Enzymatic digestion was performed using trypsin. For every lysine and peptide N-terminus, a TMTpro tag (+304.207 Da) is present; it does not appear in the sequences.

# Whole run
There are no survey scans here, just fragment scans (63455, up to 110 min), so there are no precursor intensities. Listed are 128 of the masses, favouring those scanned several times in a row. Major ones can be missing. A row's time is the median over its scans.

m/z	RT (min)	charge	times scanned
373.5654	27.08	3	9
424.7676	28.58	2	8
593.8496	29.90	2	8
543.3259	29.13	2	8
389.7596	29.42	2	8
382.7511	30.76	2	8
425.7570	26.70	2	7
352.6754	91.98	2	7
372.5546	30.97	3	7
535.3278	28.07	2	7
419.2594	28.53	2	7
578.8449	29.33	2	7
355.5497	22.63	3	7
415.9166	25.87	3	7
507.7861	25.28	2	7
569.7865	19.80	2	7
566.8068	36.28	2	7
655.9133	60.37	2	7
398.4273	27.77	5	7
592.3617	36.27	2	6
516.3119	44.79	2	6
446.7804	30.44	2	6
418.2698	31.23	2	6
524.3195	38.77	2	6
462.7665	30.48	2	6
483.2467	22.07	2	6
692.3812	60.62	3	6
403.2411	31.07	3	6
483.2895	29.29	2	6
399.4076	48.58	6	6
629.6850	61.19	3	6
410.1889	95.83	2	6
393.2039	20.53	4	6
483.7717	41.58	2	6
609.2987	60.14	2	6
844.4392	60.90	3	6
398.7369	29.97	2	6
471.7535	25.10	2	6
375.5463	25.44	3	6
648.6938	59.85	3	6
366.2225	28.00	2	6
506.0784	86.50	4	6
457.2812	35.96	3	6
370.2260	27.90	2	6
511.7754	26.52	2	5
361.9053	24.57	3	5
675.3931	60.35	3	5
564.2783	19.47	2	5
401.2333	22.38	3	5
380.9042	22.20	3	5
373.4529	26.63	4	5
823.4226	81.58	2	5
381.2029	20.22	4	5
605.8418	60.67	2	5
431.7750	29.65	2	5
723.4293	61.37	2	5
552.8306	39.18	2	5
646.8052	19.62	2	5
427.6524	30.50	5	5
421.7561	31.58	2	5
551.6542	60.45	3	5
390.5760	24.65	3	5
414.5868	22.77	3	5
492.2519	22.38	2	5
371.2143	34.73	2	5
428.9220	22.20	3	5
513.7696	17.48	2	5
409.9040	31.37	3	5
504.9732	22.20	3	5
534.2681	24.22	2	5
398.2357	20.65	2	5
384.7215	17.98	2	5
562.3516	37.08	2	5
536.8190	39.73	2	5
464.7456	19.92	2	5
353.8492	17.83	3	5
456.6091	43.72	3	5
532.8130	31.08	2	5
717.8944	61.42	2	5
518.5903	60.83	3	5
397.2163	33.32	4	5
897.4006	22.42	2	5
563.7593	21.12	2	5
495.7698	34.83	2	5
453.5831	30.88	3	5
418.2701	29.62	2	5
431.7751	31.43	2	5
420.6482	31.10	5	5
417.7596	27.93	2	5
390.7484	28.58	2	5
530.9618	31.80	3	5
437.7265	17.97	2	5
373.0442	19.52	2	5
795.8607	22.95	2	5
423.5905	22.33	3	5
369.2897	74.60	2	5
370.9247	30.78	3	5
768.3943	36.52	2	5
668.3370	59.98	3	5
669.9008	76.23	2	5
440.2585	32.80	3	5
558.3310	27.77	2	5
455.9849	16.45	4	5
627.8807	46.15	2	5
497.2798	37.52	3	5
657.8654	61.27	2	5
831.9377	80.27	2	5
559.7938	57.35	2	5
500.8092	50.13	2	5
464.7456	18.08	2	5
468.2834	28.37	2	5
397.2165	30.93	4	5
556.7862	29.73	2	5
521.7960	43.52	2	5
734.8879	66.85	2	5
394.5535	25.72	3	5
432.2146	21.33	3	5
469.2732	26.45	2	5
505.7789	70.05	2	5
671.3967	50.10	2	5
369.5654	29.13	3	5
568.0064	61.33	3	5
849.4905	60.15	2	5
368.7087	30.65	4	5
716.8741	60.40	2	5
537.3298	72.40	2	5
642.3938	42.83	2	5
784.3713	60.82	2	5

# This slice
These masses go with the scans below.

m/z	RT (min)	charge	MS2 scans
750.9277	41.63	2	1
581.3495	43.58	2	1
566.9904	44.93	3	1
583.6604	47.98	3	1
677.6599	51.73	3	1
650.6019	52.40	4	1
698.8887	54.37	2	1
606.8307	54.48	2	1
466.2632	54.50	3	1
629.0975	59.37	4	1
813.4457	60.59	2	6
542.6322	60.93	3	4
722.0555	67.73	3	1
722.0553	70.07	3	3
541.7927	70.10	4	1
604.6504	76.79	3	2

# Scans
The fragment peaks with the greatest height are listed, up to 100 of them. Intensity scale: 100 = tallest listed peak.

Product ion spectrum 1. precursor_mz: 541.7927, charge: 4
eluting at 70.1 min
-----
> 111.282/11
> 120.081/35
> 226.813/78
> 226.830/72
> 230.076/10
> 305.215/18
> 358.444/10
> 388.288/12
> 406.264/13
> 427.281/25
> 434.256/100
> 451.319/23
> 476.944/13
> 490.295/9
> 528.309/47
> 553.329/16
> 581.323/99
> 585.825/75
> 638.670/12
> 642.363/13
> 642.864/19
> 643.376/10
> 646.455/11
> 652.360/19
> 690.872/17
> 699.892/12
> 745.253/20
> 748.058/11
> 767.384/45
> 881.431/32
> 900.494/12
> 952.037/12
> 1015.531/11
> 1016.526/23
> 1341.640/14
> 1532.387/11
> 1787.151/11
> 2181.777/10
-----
Peptide candidates:
* EFADNLDSDFKVR 99%
Ions assigned: 427.281 (y4 2+), 528.309 (y6 2+), 585.825 (y7 2+), 642.363 (y8 2+), 434.256 (b1), 581.323 (b2), 652.360 (b3), 767.384 (b4), 881.431 (b5), 690.872 (y9-NH3 2+), 406.264 (a1), 553.329 (a2), 230.076 (int(DN)), 120.081 (immonium F), 305.215 (cleaved tag), 642.864 (y8 2+ iso1)

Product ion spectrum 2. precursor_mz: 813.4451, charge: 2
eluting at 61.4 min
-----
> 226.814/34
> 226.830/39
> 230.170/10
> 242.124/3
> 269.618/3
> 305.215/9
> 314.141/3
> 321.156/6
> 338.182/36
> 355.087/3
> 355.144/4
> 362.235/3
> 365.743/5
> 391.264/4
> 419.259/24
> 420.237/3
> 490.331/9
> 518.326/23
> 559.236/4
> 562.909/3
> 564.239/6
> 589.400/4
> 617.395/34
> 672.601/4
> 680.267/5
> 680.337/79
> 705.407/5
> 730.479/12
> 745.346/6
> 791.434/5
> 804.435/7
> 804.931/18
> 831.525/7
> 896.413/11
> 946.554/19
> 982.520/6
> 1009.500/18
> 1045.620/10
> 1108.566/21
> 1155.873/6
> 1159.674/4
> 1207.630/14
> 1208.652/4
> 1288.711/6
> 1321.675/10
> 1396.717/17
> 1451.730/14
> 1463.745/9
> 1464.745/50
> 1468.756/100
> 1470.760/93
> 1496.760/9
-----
Peptide candidates:
* NVVITDVNEYR 99%
Ions assigned: 338.182 (y2), 680.337 (y5), 896.413 (y7), 1009.500 (y8), 1108.566 (y9), 1207.630 (y10), 419.259 (b1), 518.326 (b2), 617.395 (b3), 730.479 (b4), 831.525 (b5), 946.554 (b6), 1045.620 (b7), 1159.674 (b8), 1288.711 (b9), 321.156 (y2-NH3), 564.239 (y4-NH3), 391.264 (a1), 490.331 (a2), 589.400 (a3), 804.435 (p-H2O 2+), 804.931 (p-NH3 2+), 305.215 (cleaved tag)

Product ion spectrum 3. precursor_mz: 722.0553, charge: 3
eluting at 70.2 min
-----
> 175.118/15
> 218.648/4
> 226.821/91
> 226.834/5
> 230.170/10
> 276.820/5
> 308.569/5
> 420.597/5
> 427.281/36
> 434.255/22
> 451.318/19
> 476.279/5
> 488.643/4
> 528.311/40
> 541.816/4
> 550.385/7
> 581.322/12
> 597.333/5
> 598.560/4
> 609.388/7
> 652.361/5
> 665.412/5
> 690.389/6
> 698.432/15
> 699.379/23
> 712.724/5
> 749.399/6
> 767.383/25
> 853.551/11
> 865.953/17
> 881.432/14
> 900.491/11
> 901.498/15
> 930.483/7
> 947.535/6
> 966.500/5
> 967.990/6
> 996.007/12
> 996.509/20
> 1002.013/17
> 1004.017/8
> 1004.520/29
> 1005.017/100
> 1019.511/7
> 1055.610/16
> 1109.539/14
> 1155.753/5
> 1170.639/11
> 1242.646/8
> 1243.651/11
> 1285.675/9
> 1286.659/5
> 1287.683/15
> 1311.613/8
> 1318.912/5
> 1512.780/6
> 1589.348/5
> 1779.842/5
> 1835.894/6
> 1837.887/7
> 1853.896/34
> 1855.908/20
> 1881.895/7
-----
Same neutral mass as scan 1, in a different charge state and at about the same time. Recurring here: that scan's b1, b2, b3, b4, b5, y4 2+ and y6 2+.
Peptide candidates:
* EFADNLDSDFKVR 99%
Ions assigned: 175.118 (y1), 853.551 (y4), 427.281 (y4 2+), 1055.610 (y6), 528.311 (y6 2+), 1170.639 (y7), 1512.780 (y10), 865.953 (y12 2+), 434.255 (b1), 581.322 (b2), 652.361 (b3), 767.383 (b4), 881.432 (b5), 1109.539 (b7), 476.279 (y5-NH3 2+)

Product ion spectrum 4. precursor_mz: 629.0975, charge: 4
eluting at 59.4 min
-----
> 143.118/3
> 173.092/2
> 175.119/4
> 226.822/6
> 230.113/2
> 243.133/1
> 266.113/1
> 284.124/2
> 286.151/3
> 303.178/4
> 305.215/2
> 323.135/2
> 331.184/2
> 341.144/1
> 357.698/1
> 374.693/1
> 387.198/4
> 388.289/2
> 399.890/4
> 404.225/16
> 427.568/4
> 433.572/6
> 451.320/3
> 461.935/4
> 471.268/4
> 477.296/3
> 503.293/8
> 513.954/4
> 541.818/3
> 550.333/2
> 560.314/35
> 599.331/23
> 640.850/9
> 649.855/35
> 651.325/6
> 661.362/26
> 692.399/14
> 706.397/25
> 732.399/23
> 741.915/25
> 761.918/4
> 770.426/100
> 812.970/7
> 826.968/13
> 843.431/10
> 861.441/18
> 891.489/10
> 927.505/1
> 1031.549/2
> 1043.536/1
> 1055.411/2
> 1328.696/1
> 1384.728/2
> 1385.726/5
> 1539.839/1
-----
Peptide candidates:
* IIREHEDTLAGIEATGVTQR 99%
Ions assigned: 175.119 (y1), 303.178 (y2), 404.225 (y3), 503.293 (y4), 560.314 (y5), 661.362 (y6), 331.184 (y6 2+), 732.399 (y7), 861.441 (y8), 1031.549 (y10), 477.296 (b5 2+), 541.818 (b6 2+), 599.331 (b7 2+), 399.890 (b7 3+), 649.855 (b8 2+), 433.572 (b8 3+), 706.397 (b9 2+), 471.268 (b9 3+), 741.915 (b10 2+), 1539.839 (b11), 770.426 (b11 2+), 513.954 (b11 3+), 826.968 (b12 2+), 891.489 (b13 2+), 286.151 (y2-NH3), 387.198 (y3-NH3), 357.698 (y7-H2O 2+), 843.431 (y8-H2O), 640.850 (b8-H2O 2+), 761.918 (b11-NH3 2+), 173.092 (int(AT)), 230.113 (int(TQ)), 243.133 (int(IE)), 305.215 (cleaved tag)

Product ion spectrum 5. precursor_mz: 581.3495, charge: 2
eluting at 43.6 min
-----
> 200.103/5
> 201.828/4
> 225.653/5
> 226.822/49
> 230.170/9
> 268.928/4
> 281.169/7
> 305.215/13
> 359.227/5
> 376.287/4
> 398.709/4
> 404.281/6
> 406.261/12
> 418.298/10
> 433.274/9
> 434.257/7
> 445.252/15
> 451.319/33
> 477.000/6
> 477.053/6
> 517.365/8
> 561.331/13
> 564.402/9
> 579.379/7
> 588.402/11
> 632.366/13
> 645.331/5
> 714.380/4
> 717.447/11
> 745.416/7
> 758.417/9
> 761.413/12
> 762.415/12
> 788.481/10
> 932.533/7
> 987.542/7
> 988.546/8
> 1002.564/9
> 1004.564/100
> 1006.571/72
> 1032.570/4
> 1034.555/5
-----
Peptide candidates:
* VIAEAQAR 90%
Ions assigned: 445.252 (y4), 645.331 (y6), 758.417 (y7), 404.281 (b1), 517.365 (b2), 588.402 (b3), 717.447 (b4), 788.481 (b5), 376.287 (a1), 305.215 (cleaved tag)

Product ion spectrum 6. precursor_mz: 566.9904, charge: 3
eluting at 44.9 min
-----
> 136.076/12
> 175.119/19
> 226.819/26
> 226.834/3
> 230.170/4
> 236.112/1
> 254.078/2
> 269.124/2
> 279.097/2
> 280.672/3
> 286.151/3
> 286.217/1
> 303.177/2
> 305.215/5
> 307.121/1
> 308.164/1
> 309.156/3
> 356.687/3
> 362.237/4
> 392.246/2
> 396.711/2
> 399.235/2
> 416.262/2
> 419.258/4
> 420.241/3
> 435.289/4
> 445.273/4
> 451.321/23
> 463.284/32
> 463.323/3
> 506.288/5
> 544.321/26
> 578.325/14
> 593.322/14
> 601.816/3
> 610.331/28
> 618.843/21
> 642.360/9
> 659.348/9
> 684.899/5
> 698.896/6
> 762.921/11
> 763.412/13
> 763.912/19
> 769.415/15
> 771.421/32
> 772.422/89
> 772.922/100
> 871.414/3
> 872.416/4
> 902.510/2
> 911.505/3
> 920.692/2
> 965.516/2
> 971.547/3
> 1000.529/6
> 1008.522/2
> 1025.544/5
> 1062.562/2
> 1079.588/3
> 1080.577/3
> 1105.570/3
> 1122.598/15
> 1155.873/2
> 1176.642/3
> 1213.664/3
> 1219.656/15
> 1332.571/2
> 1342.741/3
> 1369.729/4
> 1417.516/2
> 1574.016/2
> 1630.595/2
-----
Peptide candidates:
* GTPPNLRDQLQR 99%
Ions assigned: 175.119 (y1), 303.177 (y2), 416.262 (y3), 544.321 (y4), 659.348 (y5), 618.843 (y10 2+), 362.237 (b1), 463.284 (b2), 578.325 (b8 2+), 642.360 (b9 2+), 698.896 (b10 2+), 762.921 (b11 2+), 286.151 (y2-NH3), 399.235 (y3-NH3), 911.505 (y7-NH3), 1025.544 (y8-NH3), 1122.598 (y9-NH3), 1219.656 (y10-NH3), 610.331 (y10-NH3 2+), 445.273 (b2-H2O), 435.289 (a2), 309.156 (int(PPN)), 305.215 (cleaved tag)

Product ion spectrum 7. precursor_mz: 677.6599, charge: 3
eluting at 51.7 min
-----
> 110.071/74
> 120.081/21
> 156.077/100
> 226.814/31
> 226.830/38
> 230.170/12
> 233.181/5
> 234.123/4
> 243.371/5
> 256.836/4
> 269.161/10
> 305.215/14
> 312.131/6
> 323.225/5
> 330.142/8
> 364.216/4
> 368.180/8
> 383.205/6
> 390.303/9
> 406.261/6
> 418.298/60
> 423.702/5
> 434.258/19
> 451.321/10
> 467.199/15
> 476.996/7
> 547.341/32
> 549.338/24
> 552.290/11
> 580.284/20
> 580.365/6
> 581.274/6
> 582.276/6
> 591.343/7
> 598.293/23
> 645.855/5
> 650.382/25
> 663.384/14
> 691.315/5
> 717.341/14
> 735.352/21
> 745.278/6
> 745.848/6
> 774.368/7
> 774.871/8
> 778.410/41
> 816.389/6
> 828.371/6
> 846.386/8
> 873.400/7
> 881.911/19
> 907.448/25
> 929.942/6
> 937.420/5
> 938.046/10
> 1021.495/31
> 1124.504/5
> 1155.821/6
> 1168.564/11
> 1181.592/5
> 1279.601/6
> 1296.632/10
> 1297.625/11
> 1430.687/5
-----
Peptide candidates: unassigned

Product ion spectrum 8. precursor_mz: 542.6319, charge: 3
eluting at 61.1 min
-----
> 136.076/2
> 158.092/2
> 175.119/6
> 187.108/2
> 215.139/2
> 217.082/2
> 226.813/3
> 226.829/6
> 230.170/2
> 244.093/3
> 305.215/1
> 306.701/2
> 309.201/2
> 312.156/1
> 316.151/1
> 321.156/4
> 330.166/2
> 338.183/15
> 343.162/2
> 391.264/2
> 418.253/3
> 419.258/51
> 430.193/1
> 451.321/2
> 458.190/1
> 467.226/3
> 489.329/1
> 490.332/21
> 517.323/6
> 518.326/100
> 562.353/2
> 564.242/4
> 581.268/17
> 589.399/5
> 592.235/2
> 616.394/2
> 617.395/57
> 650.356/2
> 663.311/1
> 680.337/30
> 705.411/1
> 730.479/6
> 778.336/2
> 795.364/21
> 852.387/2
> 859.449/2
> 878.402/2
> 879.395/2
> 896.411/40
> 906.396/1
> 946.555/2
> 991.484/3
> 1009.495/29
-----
Same neutral mass as scan 2, in a different charge state and at about the same time. Recurring here: that scan's b2, b3, b4, b6, y2, y5, y7 and y8.
Peptide candidates:
* NVVITDVNEYR 99%
Ions assigned: 175.119 (y1), 338.183 (y2), 467.226 (y3), 581.268 (y4), 680.337 (y5), 795.364 (y6), 896.411 (y7), 1009.495 (y8), 419.258 (b1), 518.326 (b2), 617.395 (b3), 730.479 (b4), 946.555 (b6), 158.092 (y1-NH3), 321.156 (y2-NH3), 564.242 (y4-NH3), 663.311 (y5-NH3), 778.336 (y6-NH3), 878.402 (y7-H2O), 991.484 (y8-H2O), 391.264 (a1), 490.332 (a2), 589.399 (a3), 215.139 (int(IT)), 217.082 (int(TD)), 244.093 (int(NE)), 312.156 (int(ITD-H2O)), 316.151 (int(TDV)), 330.166 (int(ITD)), 343.162 (int(VNE)), 430.193 (int(TDVN)), 458.190 (int(DVNE)), 136.076 (immonium Y), 305.215 (cleaved tag)

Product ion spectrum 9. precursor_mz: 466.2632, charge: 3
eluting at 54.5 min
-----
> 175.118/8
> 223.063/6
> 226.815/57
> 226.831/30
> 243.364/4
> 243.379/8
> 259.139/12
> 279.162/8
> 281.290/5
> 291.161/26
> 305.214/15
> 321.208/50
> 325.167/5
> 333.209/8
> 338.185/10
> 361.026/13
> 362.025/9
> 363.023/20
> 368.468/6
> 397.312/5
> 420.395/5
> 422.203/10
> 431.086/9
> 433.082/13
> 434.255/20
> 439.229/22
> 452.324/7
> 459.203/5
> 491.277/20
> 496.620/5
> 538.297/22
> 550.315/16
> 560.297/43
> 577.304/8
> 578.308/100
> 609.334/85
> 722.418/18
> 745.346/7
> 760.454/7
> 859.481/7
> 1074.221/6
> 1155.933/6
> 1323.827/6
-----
Peptide candidates:
* EGSPIAVYTR 99%
Ions assigned: 175.118 (y1), 439.229 (y3), 538.297 (y4), 609.334 (y5), 722.418 (y6), 434.255 (b1), 491.277 (b2), 578.308 (b3), 859.481 (b6), 259.139 (y2-NH3), 422.203 (y3-NH3), 560.297 (b3-H2O), 550.315 (a3), 305.214 (cleaved tag)

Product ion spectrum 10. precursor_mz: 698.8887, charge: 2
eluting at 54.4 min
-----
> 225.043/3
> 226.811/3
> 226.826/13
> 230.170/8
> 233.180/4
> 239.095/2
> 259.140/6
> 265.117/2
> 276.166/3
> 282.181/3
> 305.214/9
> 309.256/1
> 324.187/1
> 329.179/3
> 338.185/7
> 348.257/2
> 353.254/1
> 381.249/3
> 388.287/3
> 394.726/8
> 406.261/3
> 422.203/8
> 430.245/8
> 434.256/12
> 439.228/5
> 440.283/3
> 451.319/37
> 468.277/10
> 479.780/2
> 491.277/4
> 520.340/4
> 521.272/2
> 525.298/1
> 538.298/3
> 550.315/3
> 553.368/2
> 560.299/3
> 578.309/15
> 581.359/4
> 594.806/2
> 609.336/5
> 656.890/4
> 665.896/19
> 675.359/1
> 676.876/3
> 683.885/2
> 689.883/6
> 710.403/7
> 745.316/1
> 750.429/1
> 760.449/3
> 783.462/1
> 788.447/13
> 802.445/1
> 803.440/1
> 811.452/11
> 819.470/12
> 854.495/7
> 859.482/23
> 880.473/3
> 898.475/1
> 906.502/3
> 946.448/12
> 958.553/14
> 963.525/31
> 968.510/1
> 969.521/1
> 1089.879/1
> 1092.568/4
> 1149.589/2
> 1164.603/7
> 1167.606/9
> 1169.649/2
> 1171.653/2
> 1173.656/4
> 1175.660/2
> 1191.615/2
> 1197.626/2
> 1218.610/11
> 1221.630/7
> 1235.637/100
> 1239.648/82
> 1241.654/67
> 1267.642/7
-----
The same neutral mass as scan 9, in a different charge state and at about the same time. Shared peaks include scan 9's b1, b2, b3, b6, y3, y4 and y5.
Peptide candidates:
* EGSPIAVYTR 99%
Ions assigned: 276.166 (y2), 439.228 (y3), 538.298 (y4), 609.336 (y5), 819.470 (y7), 906.502 (y8), 963.525 (y9), 434.256 (b1), 491.277 (b2), 578.309 (b3), 675.359 (b4), 788.447 (b5), 859.482 (b6), 958.553 (b7), 259.140 (y2-NH3), 422.203 (y3-NH3), 521.272 (y4-NH3), 802.445 (y7-NH3), 560.299 (b3-H2O), 406.261 (a1), 550.315 (a3), 760.449 (a5), 689.883 (p-H2O 2+), 282.181 (int(PIA)), 381.249 (int(PIAV)), 305.214 (cleaved tag)

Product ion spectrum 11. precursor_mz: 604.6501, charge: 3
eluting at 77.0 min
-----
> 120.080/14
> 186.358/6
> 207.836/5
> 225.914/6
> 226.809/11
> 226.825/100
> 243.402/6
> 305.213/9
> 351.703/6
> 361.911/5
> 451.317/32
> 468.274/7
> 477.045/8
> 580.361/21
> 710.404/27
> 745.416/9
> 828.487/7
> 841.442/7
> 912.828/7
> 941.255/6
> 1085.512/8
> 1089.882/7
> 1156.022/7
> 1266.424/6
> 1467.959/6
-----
Peptide candidates:
* YLEMEDFEK 99%
Ions assigned: 451.317 (y1), 580.361 (y2), 468.274 (b1), 710.404 (b3), 841.442 (b4), 1085.512 (b6), 120.080 (immonium F), 305.213 (cleaved tag)

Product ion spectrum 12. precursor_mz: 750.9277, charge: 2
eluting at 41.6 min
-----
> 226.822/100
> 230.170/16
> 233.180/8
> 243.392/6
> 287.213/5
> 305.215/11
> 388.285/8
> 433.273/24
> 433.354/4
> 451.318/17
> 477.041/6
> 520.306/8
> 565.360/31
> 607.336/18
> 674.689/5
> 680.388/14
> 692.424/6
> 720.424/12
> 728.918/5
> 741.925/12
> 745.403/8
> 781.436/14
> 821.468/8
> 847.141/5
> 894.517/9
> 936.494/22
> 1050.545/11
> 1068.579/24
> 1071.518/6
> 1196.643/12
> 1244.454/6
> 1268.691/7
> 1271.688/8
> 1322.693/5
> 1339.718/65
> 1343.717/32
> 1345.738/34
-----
Peptide candidates:
* QSSLTDNK 99%
Ions assigned: 451.318 (y1), 565.360 (y2), 680.388 (y3), 781.436 (y4), 894.517 (y5), 1068.579 (y7), 433.273 (b1), 520.306 (b2), 607.336 (b3), 720.424 (b4), 821.468 (b5), 936.494 (b6), 1050.545 (b7), 692.424 (a4), 741.925 (p-H2O 2+), 305.215 (cleaved tag)

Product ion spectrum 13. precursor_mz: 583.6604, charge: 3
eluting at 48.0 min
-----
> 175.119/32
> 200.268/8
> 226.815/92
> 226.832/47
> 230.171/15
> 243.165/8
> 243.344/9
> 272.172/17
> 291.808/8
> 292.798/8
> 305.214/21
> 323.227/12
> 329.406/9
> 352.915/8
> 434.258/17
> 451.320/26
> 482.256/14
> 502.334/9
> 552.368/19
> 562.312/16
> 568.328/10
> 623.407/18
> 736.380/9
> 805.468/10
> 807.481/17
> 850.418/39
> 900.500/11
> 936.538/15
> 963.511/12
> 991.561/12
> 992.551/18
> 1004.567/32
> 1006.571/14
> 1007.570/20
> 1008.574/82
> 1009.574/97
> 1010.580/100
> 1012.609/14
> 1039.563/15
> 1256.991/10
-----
Peptide candidates:
* EQSSNLYATK 99%
Ions assigned: 451.320 (y1), 552.368 (y2), 623.407 (y3), 434.258 (b1), 562.312 (b2), 736.380 (b4), 850.418 (b5), 963.511 (b6), 305.214 (cleaved tag)

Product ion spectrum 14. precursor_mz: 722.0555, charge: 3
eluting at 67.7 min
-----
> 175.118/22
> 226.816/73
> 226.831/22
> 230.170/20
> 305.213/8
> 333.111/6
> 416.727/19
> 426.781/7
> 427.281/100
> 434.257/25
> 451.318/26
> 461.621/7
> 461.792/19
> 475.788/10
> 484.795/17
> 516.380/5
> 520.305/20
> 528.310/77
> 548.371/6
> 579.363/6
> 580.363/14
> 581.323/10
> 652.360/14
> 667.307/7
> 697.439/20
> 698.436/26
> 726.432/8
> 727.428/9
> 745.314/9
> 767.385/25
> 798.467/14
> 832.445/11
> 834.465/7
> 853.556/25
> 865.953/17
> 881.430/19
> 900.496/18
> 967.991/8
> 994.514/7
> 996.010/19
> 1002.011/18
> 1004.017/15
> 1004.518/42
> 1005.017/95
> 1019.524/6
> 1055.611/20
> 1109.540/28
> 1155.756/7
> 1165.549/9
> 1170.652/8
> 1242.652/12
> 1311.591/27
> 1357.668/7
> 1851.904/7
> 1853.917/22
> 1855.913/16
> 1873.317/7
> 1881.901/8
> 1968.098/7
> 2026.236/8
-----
Same precursor as scan 3, but 2 min earlier. The peaks in common include scan 3's b5, b7, y1, y4, y4 2+, y6, y6 2+ and y12 2+.
Peptide candidates:
* EFADNLDSDFKVR 99%
Ions assigned: 175.118 (y1), 853.556 (y4), 427.281 (y4 2+), 484.795 (y5 2+), 1055.611 (y6), 528.310 (y6 2+), 865.953 (y12 2+), 434.257 (b1), 581.323 (b2), 652.360 (b3), 767.385 (b4), 881.430 (b5), 994.514 (b6), 1109.540 (b7), 1311.591 (b9), 475.788 (y5-H2O 2+), 305.213 (cleaved tag)
Looks chimeric with: QSPNTMSDMAAFEK, charge 3, m/z 722.37; its peaks: 451.318 (y1), 520.305 (b2), 580.363 (y2), 727.428 (y3), 798.467 (y4), 832.445 (b5), 1165.549 (b8)

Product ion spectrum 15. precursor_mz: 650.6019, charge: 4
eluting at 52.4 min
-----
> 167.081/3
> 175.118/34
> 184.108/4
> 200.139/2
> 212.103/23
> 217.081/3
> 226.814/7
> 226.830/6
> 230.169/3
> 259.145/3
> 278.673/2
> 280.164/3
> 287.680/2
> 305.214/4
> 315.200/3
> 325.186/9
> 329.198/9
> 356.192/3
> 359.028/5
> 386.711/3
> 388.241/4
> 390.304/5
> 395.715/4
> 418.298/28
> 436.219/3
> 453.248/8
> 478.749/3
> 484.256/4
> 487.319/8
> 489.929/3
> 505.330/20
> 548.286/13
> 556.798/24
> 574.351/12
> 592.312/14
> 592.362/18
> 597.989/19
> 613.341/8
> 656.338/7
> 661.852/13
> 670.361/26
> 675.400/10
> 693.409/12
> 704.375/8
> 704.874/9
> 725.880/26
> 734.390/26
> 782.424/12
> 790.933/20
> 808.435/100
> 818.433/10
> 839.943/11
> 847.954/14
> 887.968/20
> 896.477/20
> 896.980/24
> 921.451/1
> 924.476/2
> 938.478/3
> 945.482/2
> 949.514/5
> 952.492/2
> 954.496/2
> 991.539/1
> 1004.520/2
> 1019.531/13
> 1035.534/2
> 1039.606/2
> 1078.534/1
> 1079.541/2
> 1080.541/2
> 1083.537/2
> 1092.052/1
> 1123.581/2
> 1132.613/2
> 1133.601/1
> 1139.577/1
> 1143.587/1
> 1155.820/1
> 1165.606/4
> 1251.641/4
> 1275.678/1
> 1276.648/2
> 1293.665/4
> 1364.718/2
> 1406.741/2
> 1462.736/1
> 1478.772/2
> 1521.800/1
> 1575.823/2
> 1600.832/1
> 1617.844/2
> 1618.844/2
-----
Peptide candidates:
* LSSTDPNLQNIPVRNEEGRR 99%
Ions assigned: 175.118 (y1), 388.241 (y3), 259.145 (y4 2+), 556.798 (y9 2+), 613.341 (y10 2+), 670.361 (y11 2+), 734.390 (y12 2+), 489.929 (y12 3+), 790.933 (y13 2+), 847.954 (y14 2+), 896.477 (y15 2+), 597.989 (y15 3+), 1004.520 (y17 2+), 418.298 (b1), 505.330 (b2), 592.362 (b3), 693.409 (b4), 808.435 (b5), 1019.531 (b7), 1132.613 (b8), 548.286 (y9-NH3 2+), 661.852 (y11-NH3 2+), 725.880 (y12-NH3 2+), 782.424 (y13-NH3 2+), 887.968 (y15-NH3 2+), 945.482 (y16-NH3 2+), 487.319 (b2-H2O), 574.351 (b3-H2O), 675.400 (b4-H2O), 390.304 (a1), 991.539 (a7), 184.108 (int(PN-CO)), 212.103 (int(PN)), 217.081 (int(TD)), 325.186 (int(PNL)), 356.192 (int(NLQ)), 453.248 (int(PNLQ)), 305.214 (cleaved tag), 896.980 (y15 2+ iso1)

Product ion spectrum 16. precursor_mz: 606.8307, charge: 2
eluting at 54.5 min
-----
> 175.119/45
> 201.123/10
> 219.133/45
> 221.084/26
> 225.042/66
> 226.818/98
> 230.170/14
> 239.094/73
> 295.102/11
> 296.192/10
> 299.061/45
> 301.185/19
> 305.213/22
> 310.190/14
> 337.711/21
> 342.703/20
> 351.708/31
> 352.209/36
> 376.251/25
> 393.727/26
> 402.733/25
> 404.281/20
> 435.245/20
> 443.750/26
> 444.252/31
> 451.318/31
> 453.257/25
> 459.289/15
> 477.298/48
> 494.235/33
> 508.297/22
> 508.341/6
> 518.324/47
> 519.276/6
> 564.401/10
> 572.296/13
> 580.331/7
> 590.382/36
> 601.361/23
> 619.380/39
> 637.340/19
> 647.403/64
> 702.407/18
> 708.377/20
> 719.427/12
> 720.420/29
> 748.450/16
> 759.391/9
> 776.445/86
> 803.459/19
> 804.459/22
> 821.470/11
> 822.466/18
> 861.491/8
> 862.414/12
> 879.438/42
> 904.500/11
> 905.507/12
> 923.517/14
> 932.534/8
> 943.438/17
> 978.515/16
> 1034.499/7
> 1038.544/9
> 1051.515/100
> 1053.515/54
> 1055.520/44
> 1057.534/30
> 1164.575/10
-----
Peptide candidates:
* LTAEGFDR 50%
Ions assigned: 175.119 (y1), 494.235 (y4), 590.382 (b3), 719.427 (b4), 776.445 (b5), 923.517 (b6), 1038.544 (b7), 905.507 (b6-H2O), 748.450 (a5), 305.213 (cleaved tag)
Looks chimeric with: ATLGEVGNAEHM(ox)LR, charge 3, m/z 606.65; its peaks: 477.298 (b2), 572.296 (y4), 647.403 (b4), 932.534 (b7), 943.438 (y8)

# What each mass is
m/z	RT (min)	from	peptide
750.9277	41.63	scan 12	QSSLTDNK
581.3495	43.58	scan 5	VIAEAQAR
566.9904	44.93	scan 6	GTPPNLRDQLQR
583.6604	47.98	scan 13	EQSSNLYATK
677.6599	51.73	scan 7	not assigned
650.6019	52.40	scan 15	LSSTDPNLQNIPVRNEEGRR
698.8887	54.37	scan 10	EGSPIAVYTR
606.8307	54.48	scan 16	LTAEGFDR (uncertain)
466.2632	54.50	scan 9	EGSPIAVYTR
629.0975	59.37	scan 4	IIREHEDTLAGIEATGVTQR
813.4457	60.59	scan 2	NVVITDVNEYR
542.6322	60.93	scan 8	NVVITDVNEYR
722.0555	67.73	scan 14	EFADNLDSDFKVR
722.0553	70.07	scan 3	EFADNLDSDFKVR
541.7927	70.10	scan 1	EFADNLDSDFKVR
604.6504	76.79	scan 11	YLEMEDFEK